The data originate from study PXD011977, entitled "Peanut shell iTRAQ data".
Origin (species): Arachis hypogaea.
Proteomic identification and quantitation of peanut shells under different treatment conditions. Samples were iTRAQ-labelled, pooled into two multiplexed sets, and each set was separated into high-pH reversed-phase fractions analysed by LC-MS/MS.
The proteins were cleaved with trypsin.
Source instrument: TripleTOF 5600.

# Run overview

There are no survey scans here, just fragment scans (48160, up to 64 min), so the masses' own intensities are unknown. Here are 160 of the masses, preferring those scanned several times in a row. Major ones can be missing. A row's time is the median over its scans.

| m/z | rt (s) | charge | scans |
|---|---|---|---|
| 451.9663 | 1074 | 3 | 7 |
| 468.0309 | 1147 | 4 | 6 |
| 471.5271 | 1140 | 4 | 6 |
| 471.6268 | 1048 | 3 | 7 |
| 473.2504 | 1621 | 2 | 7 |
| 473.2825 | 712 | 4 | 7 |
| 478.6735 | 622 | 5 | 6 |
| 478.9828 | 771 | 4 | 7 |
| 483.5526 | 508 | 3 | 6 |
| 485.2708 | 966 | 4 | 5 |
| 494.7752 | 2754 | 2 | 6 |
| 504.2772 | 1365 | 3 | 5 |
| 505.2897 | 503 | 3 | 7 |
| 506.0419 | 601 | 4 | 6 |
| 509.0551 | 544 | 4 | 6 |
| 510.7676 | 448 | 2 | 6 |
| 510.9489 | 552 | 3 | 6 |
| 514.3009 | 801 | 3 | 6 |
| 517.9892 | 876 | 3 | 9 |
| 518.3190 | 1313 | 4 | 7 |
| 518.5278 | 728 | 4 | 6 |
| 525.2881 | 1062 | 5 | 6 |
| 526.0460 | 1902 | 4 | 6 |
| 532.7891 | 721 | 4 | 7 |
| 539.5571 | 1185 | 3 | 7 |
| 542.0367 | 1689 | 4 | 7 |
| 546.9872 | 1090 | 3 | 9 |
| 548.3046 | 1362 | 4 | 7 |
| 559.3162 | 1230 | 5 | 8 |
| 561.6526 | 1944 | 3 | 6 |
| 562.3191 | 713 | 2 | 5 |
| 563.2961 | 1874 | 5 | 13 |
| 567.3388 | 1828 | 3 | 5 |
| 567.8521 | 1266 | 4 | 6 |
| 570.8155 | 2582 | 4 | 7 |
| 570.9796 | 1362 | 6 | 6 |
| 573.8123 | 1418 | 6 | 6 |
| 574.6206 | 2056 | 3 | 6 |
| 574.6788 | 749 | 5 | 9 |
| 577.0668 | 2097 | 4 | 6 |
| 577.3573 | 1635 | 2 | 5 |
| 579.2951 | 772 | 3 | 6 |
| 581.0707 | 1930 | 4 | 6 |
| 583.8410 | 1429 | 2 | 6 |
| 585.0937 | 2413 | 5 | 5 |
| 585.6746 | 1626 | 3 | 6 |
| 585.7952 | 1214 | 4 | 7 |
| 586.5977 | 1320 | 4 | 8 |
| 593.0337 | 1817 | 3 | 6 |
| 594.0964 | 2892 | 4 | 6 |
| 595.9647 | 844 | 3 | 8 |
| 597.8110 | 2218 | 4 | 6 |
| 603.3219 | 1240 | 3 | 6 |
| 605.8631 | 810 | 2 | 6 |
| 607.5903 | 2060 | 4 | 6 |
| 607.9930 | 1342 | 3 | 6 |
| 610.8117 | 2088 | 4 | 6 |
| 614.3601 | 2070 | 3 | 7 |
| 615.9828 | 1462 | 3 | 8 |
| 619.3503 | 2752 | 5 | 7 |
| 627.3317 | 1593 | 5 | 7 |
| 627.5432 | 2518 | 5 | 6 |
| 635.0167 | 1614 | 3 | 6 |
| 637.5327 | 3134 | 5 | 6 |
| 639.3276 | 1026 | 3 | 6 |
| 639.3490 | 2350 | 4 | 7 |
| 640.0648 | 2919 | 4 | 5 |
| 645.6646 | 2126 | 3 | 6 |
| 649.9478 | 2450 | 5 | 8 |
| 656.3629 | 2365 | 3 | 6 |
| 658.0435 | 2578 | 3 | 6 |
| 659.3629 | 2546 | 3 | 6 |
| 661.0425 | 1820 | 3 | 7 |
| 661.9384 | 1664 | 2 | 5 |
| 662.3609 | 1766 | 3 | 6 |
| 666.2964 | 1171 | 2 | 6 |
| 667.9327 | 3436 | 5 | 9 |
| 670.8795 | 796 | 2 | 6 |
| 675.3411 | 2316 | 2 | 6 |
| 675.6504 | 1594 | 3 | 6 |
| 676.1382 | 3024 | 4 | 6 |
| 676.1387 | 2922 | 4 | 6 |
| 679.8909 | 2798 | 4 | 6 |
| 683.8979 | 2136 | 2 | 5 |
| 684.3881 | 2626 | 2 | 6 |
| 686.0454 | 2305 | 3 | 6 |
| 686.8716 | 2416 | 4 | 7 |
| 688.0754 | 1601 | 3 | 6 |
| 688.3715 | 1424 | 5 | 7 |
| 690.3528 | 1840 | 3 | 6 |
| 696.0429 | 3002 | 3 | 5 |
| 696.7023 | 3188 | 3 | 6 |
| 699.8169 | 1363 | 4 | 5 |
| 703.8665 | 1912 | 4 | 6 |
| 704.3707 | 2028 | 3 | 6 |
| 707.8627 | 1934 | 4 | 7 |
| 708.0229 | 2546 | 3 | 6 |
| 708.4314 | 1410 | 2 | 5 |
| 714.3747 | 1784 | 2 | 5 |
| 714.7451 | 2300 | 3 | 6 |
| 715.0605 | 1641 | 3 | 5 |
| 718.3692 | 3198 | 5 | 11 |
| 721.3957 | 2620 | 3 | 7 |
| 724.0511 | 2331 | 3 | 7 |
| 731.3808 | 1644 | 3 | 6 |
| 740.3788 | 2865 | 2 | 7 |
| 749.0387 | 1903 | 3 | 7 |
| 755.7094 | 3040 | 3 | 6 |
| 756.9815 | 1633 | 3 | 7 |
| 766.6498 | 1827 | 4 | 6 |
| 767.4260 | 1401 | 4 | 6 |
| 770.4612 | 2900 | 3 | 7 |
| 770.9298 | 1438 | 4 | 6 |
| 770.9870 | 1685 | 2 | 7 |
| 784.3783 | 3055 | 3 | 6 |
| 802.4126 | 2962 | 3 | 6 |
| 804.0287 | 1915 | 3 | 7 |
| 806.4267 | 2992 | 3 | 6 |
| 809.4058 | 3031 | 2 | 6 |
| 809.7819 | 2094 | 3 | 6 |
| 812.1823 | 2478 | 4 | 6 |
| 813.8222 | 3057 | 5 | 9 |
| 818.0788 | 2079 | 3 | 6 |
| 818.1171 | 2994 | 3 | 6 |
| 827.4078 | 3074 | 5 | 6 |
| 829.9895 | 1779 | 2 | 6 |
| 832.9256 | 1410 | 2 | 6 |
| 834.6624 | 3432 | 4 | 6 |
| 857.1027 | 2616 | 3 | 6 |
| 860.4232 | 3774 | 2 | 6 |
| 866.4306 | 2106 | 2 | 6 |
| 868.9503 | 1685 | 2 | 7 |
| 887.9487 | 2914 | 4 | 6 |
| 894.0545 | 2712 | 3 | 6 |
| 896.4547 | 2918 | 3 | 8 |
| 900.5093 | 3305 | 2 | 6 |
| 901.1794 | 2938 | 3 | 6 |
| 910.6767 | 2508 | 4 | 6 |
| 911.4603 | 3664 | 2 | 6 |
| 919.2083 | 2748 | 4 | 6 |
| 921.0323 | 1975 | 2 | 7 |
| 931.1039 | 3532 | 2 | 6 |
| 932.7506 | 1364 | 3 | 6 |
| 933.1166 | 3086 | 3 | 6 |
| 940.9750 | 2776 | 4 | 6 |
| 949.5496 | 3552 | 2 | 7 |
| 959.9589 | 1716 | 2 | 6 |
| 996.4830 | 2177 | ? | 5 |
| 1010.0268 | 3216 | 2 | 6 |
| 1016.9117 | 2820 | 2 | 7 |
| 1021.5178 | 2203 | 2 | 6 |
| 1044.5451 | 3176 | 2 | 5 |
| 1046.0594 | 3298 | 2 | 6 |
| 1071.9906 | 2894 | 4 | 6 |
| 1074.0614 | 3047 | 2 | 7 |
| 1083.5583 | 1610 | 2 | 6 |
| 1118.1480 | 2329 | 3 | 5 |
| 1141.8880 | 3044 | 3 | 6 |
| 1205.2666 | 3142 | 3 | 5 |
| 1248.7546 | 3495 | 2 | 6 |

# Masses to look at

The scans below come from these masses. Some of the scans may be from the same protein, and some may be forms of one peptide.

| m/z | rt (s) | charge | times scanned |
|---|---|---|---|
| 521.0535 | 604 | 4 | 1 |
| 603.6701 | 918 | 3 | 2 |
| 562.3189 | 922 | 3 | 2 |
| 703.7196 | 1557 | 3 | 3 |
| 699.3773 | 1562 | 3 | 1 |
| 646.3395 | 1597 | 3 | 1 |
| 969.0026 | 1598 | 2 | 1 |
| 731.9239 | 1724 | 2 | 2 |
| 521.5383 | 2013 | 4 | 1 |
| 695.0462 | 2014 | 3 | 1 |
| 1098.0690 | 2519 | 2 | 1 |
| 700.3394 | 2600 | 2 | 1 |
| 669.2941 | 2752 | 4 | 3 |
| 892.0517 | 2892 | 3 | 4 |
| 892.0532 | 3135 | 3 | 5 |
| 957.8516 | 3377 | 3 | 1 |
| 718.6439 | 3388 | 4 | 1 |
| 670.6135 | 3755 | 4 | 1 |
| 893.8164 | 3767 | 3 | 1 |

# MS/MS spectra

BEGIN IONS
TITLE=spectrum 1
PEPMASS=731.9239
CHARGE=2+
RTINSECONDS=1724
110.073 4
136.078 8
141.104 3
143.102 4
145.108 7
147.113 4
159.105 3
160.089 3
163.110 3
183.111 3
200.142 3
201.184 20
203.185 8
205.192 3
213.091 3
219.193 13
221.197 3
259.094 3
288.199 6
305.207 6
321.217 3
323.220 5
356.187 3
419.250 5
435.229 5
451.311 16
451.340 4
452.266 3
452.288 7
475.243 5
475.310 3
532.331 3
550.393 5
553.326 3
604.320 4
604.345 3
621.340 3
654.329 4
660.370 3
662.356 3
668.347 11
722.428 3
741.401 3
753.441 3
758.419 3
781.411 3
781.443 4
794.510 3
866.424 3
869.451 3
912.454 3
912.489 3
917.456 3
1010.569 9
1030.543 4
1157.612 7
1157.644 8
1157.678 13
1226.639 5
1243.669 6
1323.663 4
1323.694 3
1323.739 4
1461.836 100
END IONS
Possible sequences:
#1 [iTRAQ8plex]-FTDLMVK[iTRAQ8plex] at M+1	98%
From: glycine--tRNA ligase (Ahy_A04g017085, A0A445D9W9)
Annotation: y1 at 451.311 | b1 at 452.288 | y2 at 550.393 | b2 at 553.326 | b3 at 668.347 | prec-H2O^2 at 722.428 | a4 at 753.441 | b4 at 781.443 | y4 at 794.510 | b5 at 912.489 | y6 at 1010.569

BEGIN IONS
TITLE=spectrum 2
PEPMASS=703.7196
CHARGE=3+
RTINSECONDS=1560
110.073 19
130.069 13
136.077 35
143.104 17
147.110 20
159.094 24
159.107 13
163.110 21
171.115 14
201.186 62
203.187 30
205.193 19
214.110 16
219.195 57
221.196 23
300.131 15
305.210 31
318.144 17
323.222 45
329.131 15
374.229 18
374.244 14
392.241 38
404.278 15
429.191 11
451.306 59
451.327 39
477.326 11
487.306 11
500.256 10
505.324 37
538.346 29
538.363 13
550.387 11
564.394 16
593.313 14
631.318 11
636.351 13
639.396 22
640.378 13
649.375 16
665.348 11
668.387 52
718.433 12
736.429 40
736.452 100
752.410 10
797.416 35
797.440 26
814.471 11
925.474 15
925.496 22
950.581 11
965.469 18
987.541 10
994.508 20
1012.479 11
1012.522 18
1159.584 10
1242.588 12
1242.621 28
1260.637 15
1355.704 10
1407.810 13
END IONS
Possible sequences:
#1 [iTRAQ8plex]-SLYEQSFTIPTSK[iTRAQ8plex]	99%
From: Dipeptidyl peptidase (Ahy_A08g038010, A0A445BSD1)
Annotation: imm. Y at 136.077 | tag ion at 305.210 | b1 at 392.241 | a2 at 477.326 | b2 at 505.324 | y2 at 538.346 | y3 at 639.396 | b3 at 668.387 | y4-H2O at 718.433 | y4 at 736.452 | b4 at 797.440 | b5 at 925.496 | y6 at 950.581 | b6-H2O at 994.508 | b6 at 1012.522 | b7 at 1159.584 | b8-H2O at 1242.621 | b8 at 1260.637 | b9-H2O at 1355.704

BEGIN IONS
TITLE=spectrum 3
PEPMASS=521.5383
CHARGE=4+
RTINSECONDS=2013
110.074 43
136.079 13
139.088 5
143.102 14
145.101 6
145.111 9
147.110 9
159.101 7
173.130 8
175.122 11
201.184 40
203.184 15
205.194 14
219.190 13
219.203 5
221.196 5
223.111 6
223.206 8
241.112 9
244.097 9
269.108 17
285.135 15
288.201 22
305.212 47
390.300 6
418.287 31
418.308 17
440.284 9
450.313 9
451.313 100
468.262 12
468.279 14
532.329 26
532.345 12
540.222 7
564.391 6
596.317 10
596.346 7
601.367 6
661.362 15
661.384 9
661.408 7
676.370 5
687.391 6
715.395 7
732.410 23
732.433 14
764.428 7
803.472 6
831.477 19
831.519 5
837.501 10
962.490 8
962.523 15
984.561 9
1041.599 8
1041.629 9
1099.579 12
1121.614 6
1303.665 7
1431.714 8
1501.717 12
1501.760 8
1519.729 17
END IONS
Possible sequences:
#1 [iTRAQ8plex]-LNEAVMHFGESIK[iTRAQ8plex]	99%
From: Cyanate hydratase (CYN, A0A445C853)
Annotation: imm. H at 110.074 | tag ion at 305.212 | a1 at 390.300 | b1 at 418.287 | y1 at 451.313 | b2 at 532.345 | y2 at 564.391 | b3 at 661.384 | y9^2 at 676.370 | b4-NH3 at 715.395 | b4 at 732.410 | b5 at 831.477 | y5 at 837.501 | b6 at 962.523 | y6 at 984.561 | b7 at 1099.579 | y7 at 1121.614 | b9 at 1303.665 | b11-H2O at 1501.760 | b11 at 1519.729

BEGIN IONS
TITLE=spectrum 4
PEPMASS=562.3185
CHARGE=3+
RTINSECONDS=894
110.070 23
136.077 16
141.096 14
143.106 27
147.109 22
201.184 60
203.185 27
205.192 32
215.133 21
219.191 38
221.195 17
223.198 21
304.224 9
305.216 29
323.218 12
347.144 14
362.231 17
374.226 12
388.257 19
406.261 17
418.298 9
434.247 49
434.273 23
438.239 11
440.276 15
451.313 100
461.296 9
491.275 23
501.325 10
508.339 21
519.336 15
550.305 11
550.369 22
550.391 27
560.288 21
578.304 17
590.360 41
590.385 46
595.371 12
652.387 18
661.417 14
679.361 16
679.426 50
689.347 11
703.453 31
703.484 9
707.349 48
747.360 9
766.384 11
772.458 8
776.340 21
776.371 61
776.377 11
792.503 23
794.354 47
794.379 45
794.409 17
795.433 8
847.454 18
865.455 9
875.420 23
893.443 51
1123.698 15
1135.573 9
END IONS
Possible sequences:
#1 [iTRAQ8plex]-EGSESVLEVK[iTRAQ8plex]	99%
From: Phytocyanin domain-containing protein (Ahy_A08g040283, A0A445BYP8)
Annotation: a1 at 406.261 | b1 at 434.247 | y1 at 451.313 | b2 at 491.275 | a3 at 550.305 | y2 at 550.391 | b3-H2O at 560.288 | b3 at 578.304 | y3-H2O at 661.417 | y3 at 679.426 | b4-H2O at 689.347 | b4 at 707.349 | a5 at 766.384 | b5-H2O at 776.371 | y4 at 792.503 | b5 at 794.379 | a6 at 865.455 | b6-H2O at 875.420 | b6 at 893.443 | b8 at 1135.573

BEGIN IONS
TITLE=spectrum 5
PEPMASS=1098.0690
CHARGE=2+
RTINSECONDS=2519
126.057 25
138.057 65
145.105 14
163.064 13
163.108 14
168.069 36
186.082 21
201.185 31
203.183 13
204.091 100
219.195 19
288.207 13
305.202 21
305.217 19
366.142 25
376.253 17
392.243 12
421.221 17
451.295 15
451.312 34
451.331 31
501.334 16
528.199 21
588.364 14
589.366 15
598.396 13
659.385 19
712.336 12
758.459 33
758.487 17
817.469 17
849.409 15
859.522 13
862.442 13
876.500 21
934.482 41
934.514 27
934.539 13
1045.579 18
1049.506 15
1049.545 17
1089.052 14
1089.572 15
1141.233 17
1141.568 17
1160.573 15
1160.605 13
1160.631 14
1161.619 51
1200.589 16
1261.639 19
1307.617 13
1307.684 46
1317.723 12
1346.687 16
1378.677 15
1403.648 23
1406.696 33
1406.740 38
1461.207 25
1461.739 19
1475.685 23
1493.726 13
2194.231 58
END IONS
Possible sequences:
#1 [iTRAQ8plex]-ANVLDESLN[Deamidated]GLSFQINR	50%
From: Cyclic phosphodiesterase (Ahy_B03g061660, A0A444ZRF3), if the peptide is right
Annotation: b1 at 376.253 | b3 at 589.366 | b5 at 817.469 | y8 at 934.514 | y9 at 1049.545 | prec-NH3^2 at 1089.572 | b9 at 1261.639 | y12 at 1378.677 | y13-H2O at 1475.685 | y13 at 1493.726

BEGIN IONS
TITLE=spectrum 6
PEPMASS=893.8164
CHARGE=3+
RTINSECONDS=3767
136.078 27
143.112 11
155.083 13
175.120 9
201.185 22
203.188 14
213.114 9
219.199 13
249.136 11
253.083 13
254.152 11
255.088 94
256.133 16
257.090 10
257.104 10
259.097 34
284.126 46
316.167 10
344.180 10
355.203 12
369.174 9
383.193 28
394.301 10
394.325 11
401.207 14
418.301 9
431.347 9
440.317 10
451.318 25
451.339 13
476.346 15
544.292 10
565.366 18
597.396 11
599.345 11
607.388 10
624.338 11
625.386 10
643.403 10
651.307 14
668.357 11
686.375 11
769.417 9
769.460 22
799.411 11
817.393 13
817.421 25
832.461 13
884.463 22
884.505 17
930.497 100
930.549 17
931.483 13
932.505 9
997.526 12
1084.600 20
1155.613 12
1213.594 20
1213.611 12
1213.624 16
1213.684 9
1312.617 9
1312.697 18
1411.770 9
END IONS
Possible sequences:
#1 [iTRAQ8plex]-FFSMLPGEVVLASLDGFNK[iTRAQ8plex]	99%
From: Senescence domain-containing protein (Ahy_Scaffold1g107119, A0A444WUM3)
Annotation: int(PGE) at 284.126 | int(PGEV) at 383.193 | y1 at 451.318 | y2 at 565.366 | b2 at 599.345 | b3 at 686.375 | y4 at 769.460 | b4-H2O at 799.411 | b4 at 817.421 | y5 at 884.463 | b5 at 930.497 | b7 at 1084.600 | y8 at 1155.613 | b8 at 1213.624 | b9 at 1312.697 | b10 at 1411.770

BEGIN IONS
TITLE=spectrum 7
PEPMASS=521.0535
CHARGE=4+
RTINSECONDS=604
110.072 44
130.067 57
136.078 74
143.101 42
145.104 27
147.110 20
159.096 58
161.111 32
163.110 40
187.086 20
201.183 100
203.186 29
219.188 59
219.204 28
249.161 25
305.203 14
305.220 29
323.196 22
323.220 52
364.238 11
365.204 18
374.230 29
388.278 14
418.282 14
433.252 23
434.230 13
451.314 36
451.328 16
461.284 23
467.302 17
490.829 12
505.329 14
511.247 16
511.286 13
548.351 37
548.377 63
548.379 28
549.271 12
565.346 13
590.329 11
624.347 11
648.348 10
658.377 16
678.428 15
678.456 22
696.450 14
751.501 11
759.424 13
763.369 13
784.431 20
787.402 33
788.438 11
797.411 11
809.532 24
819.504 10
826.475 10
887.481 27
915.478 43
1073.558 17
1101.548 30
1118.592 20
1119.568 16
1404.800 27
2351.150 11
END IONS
Possible sequences:
#1 YLRPQEAGWK[iTRAQ8plex]PK[iTRAQ8plex]	99%
From: Calnexin homolog (Ahy_A03g012339, A0A445DT61)
Annotation: imm. Y at 136.078 | a2 at 249.161 | b3 at 433.252 | y1 at 451.314 | y2 at 548.377 | b5 at 658.377 | b6 at 787.402 | b8 at 915.478 | a9 at 1073.558 | b9 at 1101.548

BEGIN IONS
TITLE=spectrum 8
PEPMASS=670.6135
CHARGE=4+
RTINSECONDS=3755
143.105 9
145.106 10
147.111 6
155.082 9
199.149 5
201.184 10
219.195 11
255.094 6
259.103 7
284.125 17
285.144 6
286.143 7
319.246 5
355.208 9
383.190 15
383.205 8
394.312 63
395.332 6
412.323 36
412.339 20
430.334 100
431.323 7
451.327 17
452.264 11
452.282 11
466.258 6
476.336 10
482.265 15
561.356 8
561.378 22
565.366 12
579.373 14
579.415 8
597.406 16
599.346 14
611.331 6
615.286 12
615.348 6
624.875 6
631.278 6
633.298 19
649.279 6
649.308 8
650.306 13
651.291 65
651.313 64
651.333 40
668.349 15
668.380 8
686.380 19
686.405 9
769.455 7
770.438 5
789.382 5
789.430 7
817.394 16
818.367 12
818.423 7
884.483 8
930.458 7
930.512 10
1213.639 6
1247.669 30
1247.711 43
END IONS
The same neutral mass as scan 6, at another charge and at about the same time. Shared peaks include that scan's b2, b3, b5, b8, y1, y2, y4 and y5.
Possible sequences:
#1 [iTRAQ8plex]-FFSMLPGEVVLASLDGFNK[iTRAQ8plex]	90%
From: Senescence domain-containing protein (Ahy_Scaffold1g107119, A0A444WUM3)
Annotation: y1 at 451.327 | b1 at 452.282 | y2 at 565.366 | b2 at 599.346 | b3-H2O at 668.380 | b3 at 686.380 | y4 at 769.455 | y5 at 884.483 | b5 at 930.512 | b8 at 1213.639

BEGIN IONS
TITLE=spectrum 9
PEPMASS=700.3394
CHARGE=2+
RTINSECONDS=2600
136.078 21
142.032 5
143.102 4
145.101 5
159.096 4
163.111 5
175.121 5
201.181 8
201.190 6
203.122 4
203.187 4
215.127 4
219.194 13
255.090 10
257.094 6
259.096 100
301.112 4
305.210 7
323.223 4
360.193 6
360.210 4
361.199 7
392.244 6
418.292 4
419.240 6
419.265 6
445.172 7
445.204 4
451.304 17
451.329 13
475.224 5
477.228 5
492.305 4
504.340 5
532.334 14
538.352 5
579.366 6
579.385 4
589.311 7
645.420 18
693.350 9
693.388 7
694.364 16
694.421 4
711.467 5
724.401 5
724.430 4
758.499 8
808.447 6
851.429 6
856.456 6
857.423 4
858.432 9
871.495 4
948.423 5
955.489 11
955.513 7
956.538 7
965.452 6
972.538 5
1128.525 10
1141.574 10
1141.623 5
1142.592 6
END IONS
Possible sequences: no confident match

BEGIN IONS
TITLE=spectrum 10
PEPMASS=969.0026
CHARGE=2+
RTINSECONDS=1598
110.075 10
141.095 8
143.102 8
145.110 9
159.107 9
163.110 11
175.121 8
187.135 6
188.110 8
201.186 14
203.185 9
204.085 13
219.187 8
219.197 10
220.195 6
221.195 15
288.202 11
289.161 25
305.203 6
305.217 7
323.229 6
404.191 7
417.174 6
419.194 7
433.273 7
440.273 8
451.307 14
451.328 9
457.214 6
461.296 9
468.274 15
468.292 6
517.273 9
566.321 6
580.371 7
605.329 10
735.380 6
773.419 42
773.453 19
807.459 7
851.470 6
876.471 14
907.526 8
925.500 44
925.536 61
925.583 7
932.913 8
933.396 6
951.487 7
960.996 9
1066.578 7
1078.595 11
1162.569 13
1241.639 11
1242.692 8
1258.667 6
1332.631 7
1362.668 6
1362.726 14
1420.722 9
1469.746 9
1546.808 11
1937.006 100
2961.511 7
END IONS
Possible sequences:
#1 [iTRAQ8plex]-YHGLGNDFVLIDNR	90%
From: diaminopimelate epimerase (Ahy_A06g026096, A0A445CJF2)
Annotation: y1 at 175.121 | y2 at 289.161 | y3 at 404.191 | a1 at 440.273 | b1 at 468.274 | y4 at 517.273 | b2 at 605.329 | y13^2 at 735.380 | y10 at 1162.569 | y11-NH3 at 1258.667 | y13 at 1469.746 | prec at 1937.006

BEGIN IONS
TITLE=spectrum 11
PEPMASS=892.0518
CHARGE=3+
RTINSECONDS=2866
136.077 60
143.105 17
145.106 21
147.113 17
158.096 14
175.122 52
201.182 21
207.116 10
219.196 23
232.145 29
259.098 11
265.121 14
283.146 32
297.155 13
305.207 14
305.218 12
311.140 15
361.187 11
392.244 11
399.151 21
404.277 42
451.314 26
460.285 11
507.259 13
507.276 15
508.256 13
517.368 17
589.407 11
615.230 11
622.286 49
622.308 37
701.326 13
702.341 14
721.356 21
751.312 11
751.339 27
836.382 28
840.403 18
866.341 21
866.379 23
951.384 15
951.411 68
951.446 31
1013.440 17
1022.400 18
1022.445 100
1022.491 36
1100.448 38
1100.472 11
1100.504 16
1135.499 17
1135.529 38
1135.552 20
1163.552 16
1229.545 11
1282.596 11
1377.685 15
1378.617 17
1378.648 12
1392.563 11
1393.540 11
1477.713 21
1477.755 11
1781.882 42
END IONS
Possible sequences:
#1 [iTRAQ8plex]-SDDVDDAIFYESFDENFEGR	99%
From: Calnexin homolog (Ahy_A03g012339, A0A445DT61)
Annotation: imm. Y at 136.077 | y1 at 175.122 | int(FY-CO) at 283.146 | int(FY) at 311.140 | y3 at 361.187 | b1 at 392.244 | b2 at 507.276 | y4 at 508.256 | y5 at 622.286 | b3 at 622.308 | b4 at 721.356 | y6 at 751.339 | b5 at 836.382 | y7 at 866.379 | b6 at 951.411 | y8 at 1013.440 | b7 at 1022.445 | y9 at 1100.472 | b8 at 1135.552 | b9 at 1282.596 | y11 at 1392.563

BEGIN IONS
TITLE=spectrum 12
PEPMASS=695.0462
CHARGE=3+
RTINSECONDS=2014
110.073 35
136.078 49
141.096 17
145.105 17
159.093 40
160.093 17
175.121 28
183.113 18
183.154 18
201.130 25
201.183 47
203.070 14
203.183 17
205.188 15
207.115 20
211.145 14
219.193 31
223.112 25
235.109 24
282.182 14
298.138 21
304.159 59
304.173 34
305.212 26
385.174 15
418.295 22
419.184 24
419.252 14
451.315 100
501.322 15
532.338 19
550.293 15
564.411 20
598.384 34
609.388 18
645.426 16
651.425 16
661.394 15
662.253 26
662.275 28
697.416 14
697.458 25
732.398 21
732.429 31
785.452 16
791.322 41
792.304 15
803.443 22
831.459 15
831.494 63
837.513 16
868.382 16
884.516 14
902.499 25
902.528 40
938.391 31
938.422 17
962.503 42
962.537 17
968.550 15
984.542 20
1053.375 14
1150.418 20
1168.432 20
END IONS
Same neutral mass as scan 3, in a different charge state and at about the same time. The peaks in common include scan 3's b1, b2, b3, b5, b6, y1 and y5.
Possible sequences:
#1 [iTRAQ8plex]-LNEAVMHFGESIK[iTRAQ8plex]	99%
From: Cyanate hydratase (CYN, A0A445C853)
Annotation: imm. H at 110.073 | tag ion at 305.212 | b1 at 418.295 | y5^2 at 419.252 | y1 at 451.315 | b2 at 532.338 | b7^2 at 550.293 | y2 at 564.411 | y3 at 651.425 | b3 at 661.394 | b4 at 732.429 | b5 at 831.494 | y5 at 837.513 | b6 at 962.537

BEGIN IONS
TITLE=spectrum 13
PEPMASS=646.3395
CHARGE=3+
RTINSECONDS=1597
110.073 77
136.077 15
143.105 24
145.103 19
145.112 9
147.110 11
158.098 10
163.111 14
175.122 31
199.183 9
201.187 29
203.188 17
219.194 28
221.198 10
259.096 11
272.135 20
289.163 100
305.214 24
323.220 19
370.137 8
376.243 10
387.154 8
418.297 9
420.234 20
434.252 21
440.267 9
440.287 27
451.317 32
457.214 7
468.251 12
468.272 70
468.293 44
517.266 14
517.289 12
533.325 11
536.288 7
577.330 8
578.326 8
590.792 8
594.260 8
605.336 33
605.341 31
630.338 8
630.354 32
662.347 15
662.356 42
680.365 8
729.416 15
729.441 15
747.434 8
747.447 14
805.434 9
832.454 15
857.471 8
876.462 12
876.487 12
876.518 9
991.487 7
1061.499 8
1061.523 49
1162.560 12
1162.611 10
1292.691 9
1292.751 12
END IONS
Same neutral mass as scan 10, in a different charge state and at about the same time. Shared peaks include scan 10's b1, b2, y1, y2, y4 and y10.
Possible sequences:
#1 [iTRAQ8plex]-YHGLGNDFVLIDNR	99%
From: diaminopimelate epimerase (Ahy_A06g026096, A0A445CJF2)
Annotation: imm. H at 110.073 | imm. Y at 136.077 | y1 at 175.122 | y2-NH3 at 272.135 | y2 at 289.163 | y3-NH3 at 387.154 | a1 at 440.287 | b1 at 468.272 | y4 at 517.266 | a2 at 577.330 | b2 at 605.336 | y5 at 630.354 | b3 at 662.356 | y6 at 729.416 | b5 at 832.454 | y7 at 876.487 | b7 at 1061.523 | y10 at 1162.560

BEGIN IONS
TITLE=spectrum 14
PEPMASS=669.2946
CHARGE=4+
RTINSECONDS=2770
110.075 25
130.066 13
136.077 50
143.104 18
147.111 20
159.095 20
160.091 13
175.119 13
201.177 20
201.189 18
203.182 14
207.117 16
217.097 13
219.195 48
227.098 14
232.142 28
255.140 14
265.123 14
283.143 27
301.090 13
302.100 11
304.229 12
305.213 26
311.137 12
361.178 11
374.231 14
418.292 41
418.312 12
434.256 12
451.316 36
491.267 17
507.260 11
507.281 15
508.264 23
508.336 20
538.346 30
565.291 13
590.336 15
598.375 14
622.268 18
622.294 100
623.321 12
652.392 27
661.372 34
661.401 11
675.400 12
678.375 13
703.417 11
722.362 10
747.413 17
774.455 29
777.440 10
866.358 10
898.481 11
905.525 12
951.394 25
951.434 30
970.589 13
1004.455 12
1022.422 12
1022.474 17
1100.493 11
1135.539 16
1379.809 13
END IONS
Same neutral mass as scan 11, at another charge, but 2 min earlier. Recurring here: scan 11's b2, b3, b8, y1 and y3.
Possible sequences:
#1 [iTRAQ8plex]-SDDVDDAIFYESFDENFEGR	85%
From: Calnexin homolog (Ahy_A03g012339, A0A445DT61)
Annotation: imm. Y at 136.077 | y1 at 175.119 | y2 at 232.142 | int(DDA) at 302.100 | tag ion at 305.213 | y3 at 361.178 | b2 at 507.281 | b3 at 622.294 | y7 at 866.358 | b6 at 951.434 | b7-H2O at 1004.455 | b7 at 1022.474 | b8 at 1135.539

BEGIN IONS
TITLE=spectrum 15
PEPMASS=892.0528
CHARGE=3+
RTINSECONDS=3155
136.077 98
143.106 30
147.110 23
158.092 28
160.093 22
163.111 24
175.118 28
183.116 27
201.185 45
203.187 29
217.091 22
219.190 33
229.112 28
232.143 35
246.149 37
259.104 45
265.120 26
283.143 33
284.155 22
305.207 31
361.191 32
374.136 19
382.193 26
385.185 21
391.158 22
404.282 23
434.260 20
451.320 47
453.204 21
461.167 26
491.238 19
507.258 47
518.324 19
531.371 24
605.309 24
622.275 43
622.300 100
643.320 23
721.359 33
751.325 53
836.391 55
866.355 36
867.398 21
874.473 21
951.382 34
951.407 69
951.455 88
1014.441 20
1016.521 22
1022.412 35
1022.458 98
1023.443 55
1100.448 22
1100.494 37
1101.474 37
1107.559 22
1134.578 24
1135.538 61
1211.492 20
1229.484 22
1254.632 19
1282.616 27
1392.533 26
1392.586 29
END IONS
The same precursor as scan 11, but 5 min later. Shared peaks include scan 11's b6, b7, b8, b9, y1, y6, y9 and y11.
Possible sequences:
#1 [iTRAQ8plex]-SDDVDDAIFYESFDENFEGR	99%
From: Calnexin homolog (Ahy_A03g012339, A0A445DT61)
Annotation: imm. Y at 136.077 | y1-NH3 at 158.092 | y1 at 175.118 | y2 at 232.143 | int(ENF) at 391.158 | b3 at 622.300 | b4 at 721.359 | y6 at 751.325 | b5 at 836.391 | y7 at 866.355 | b6 at 951.407 | b7 at 1022.458 | y9 at 1100.448 | b8 at 1135.538 | y10-H2O at 1211.492 | y10 at 1229.484 | b9 at 1282.616 | y11 at 1392.586

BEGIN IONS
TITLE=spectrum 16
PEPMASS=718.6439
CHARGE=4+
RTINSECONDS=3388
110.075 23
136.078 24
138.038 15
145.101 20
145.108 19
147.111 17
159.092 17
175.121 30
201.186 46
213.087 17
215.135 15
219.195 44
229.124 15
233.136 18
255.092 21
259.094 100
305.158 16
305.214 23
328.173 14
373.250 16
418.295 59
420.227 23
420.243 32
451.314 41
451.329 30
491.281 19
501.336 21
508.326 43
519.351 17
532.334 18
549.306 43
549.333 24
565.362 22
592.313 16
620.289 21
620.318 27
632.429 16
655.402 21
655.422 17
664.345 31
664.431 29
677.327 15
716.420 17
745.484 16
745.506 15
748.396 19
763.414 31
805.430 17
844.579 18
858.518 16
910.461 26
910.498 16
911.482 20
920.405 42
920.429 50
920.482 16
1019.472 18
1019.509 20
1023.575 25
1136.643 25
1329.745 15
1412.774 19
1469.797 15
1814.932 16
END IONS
Possible sequences:
#1 [iTRAQ8plex]-IFVHGLGWDTTAETLTAVFGK[iTRAQ8plex]	90%
From: RRM domain-containing protein (Ahy_A07g031546, A0A445C4D6)
Annotation: imm. W at 159.092 | b1 at 418.295 | y1 at 451.314 | b2 at 565.362 | y3 at 655.402 | b3 at 664.431 | y12-NH3^2 at 763.414 | b5 at 858.518 | b9 at 1329.745 | b10-H2O at 1412.774 | b14-H2O at 1814.932

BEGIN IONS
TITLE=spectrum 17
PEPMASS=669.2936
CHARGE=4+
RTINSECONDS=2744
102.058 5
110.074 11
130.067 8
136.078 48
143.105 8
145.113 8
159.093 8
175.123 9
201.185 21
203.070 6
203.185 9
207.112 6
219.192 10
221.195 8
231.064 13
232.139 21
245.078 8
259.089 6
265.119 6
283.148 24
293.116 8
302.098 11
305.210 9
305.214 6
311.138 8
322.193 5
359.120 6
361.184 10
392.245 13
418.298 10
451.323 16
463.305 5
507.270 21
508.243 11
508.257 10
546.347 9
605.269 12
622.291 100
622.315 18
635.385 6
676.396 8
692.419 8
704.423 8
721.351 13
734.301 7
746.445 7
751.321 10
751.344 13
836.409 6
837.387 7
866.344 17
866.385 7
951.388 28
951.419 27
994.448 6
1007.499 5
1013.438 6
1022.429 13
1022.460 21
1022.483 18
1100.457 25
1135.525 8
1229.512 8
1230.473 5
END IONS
Same precursor as scan 14 and at about the same time. Recurring here: scan 14's b2, b3, b6, b7, b8, y2 and y3.
Possible sequences:
#1 [iTRAQ8plex]-SDDVDDAIFYESFDENFEGR	99%
From: Calnexin homolog (Ahy_A03g012339, A0A445DT61)
Annotation: imm. Y at 136.078 | int(DD) at 231.064 | y2 at 232.139 | int(DE) at 245.078 | int(YE-CO) at 265.119 | int(YE) at 293.116 | int(DDA) at 302.098 | tag ion at 305.214 | int(FY) at 311.138 | int(DEN) at 359.120 | y3 at 361.184 | b1 at 392.245 | b2 at 507.270 | y4 at 508.257 | y5-NH3 at 605.269 | b3 at 622.291 | y6-NH3 at 734.301 | y6 at 751.344 | b5 at 836.409 | b6 at 951.419 | y8 at 1013.438 | b7 at 1022.460 | y9 at 1100.457 | b8 at 1135.525 | y10 at 1229.512

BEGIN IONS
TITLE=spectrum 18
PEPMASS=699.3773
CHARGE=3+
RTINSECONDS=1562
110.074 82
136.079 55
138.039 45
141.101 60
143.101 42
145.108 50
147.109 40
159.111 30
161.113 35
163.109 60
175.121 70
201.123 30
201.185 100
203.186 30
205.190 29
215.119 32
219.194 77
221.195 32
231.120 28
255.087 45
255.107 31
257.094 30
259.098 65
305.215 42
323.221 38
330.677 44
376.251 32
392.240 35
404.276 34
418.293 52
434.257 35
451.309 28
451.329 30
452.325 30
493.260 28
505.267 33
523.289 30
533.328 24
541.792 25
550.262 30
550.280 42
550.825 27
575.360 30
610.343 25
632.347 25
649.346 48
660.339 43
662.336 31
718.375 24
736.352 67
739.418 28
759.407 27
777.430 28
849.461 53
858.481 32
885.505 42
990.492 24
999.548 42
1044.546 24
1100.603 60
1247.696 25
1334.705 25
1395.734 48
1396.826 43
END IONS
Possible sequences:
#1 [iTRAQ8plex]-RNPNVNTFLSVGGGFGR	99%
From: GH18 domain-containing protein (Ahy_B01g055225, A0A445AVP4)
Annotation: y1 at 175.121 | y2-NH3 at 215.119 | tag ion at 305.215 | b5-H2O^2 at 434.257 | y5 at 493.260 | y6 at 550.280 | b2 at 575.360 | y7 at 649.346 | y8-H2O at 718.375 | y9 at 849.461 | b5 at 885.505 | b6 at 999.548 | b7 at 1100.603 | b8 at 1247.696

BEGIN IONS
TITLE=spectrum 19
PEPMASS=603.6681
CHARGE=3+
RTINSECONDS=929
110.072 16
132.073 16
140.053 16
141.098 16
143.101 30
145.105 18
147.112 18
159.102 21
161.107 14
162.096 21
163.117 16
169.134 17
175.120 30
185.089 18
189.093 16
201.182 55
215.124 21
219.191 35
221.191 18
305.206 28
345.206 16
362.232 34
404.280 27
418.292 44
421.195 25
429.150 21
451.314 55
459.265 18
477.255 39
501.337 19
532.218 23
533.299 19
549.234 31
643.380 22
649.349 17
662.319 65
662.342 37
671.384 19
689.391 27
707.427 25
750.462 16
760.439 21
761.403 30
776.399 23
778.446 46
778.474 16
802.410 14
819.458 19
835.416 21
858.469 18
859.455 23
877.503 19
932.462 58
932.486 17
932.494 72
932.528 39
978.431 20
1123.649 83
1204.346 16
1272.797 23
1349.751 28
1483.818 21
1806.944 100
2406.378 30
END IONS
Possible sequences:
#1 [iTRAQ8plex]-LTTSAVPSSQSLASR	90%
From: Protein transport protein Sec24-like (Ahy_B06g080897, A0A444YJC7)
Annotation: y1 at 175.120 | y4-NH3^2 at 215.124 | b1 at 418.292 | b2-H2O at 501.337 | y5 at 533.299 | b4 at 707.427 | b5-H2O at 760.439 | b5 at 778.474 | y8 at 835.416 | y9 at 932.486

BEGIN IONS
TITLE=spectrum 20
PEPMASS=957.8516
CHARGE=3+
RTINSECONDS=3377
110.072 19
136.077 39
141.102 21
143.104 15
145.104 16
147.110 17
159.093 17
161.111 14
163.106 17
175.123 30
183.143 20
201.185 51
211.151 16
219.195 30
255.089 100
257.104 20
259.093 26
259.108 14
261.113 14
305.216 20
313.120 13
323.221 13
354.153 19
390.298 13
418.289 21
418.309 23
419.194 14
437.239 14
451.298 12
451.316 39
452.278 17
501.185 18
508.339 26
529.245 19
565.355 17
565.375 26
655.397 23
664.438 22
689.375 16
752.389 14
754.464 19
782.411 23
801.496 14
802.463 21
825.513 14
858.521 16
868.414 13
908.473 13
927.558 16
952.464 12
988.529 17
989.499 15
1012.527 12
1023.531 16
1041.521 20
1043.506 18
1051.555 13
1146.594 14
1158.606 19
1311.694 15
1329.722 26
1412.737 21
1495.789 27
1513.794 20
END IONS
The same neutral mass as scan 16, in a different charge state and at about the same time. Recurring here: scan 16's b1, b2, b3, b5, b9, y1 and y3.
Possible sequences:
#1 [iTRAQ8plex]-IFVHGLGWDTTAETLTAVFGK[iTRAQ8plex]	99%
From: RRM domain-containing protein (Ahy_A07g031546, A0A445C4D6)
Annotation: imm. H at 110.072 | imm. W at 159.093 | a1 at 390.298 | b1 at 418.289 | y1 at 451.316 | y2 at 508.339 | b2 at 565.375 | y3 at 655.397 | b3 at 664.438 | y4 at 754.464 | b4 at 801.496 | y5 at 825.513 | b5 at 858.521 | b9-H2O at 1311.694 | b9 at 1329.722 | b10-H2O at 1412.737 | b11-H2O at 1513.794

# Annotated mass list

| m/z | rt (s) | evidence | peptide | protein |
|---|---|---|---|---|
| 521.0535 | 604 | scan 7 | YLRPQEAGWK[iTRAQ8plex]PK[iTRAQ8plex] | Calnexin homolog (A0A445DT61) |
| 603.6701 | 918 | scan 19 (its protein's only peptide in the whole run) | [iTRAQ8plex]-LTTSAVPSSQSLASR | Protein transport protein Sec24-like (A0A444YJC7) (rests on one peptide) |
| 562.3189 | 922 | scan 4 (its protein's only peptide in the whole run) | [iTRAQ8plex]-EGSESVLEVK[iTRAQ8plex] | Phytocyanin domain-containing protein (A0A445BYP8) (rests on one peptide) |
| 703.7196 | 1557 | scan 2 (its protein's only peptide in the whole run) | [iTRAQ8plex]-SLYEQSFTIPTSK[iTRAQ8plex] | Dipeptidyl peptidase (A0A445BSD1) (rests on one peptide) |
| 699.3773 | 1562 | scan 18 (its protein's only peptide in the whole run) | [iTRAQ8plex]-RNPNVNTFLSVGGGFGR | GH18 domain-containing protein (A0A445AVP4) (rests on one peptide) |
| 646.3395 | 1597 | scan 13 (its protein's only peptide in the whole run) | [iTRAQ8plex]-YHGLGNDFVLIDNR | diaminopimelate epimerase (A0A445CJF2) (rests on one peptide) |
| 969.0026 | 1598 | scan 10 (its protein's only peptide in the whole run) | [iTRAQ8plex]-YHGLGNDFVLIDNR | diaminopimelate epimerase (A0A445CJF2) (rests on one peptide) |
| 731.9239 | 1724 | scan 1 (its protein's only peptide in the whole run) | [iTRAQ8plex]-FTDLMVK[iTRAQ8plex] at M+1 | glycine--tRNA ligase (A0A445D9W9) (rests on one peptide) |
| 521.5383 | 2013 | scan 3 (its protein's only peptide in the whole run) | [iTRAQ8plex]-LNEAVMHFGESIK[iTRAQ8plex] | CYN (rests on one peptide) |
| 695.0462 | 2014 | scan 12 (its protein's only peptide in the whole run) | [iTRAQ8plex]-LNEAVMHFGESIK[iTRAQ8plex] | CYN (rests on one peptide) |
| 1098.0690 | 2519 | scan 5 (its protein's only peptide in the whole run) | [iTRAQ8plex]-ANVLDESLN[Deamidated]GLSFQINR (uncertain) | Cyclic phosphodiesterase (A0A444ZRF3), if the peptide is right (rests on one peptide) |
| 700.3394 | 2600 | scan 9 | not assigned | - |
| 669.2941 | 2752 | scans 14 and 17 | [iTRAQ8plex]-SDDVDDAIFYESFDENFEGR | Calnexin homolog (A0A445DT61) |
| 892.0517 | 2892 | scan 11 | [iTRAQ8plex]-SDDVDDAIFYESFDENFEGR | Calnexin homolog (A0A445DT61) |
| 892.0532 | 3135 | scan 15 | [iTRAQ8plex]-SDDVDDAIFYESFDENFEGR | Calnexin homolog (A0A445DT61) |
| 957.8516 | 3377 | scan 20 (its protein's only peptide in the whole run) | [iTRAQ8plex]-IFVHGLGWDTTAETLTAVFGK[iTRAQ8plex] | RRM domain-containing protein (A0A445C4D6) (rests on one peptide) |
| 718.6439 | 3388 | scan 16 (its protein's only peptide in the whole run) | [iTRAQ8plex]-IFVHGLGWDTTAETLTAVFGK[iTRAQ8plex] | RRM domain-containing protein (A0A445C4D6) (rests on one peptide) |
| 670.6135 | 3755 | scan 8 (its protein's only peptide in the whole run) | [iTRAQ8plex]-FFSMLPGEVVLASLDGFNK[iTRAQ8plex] | Senescence domain-containing protein (A0A444WUM3) (rests on one peptide) |
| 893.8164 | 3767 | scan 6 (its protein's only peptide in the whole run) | [iTRAQ8plex]-FFSMLPGEVVLASLDGFNK[iTRAQ8plex] | Senescence domain-containing protein (A0A444WUM3) (rests on one peptide) |

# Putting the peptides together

- Scans 7, 11, 14, 15 and 17: 2 peptides of Calnexin homolog (Ahy_A03g012339, A0A445DT61). These scans cover residues 29-48 and 121-132 of its 542 residues.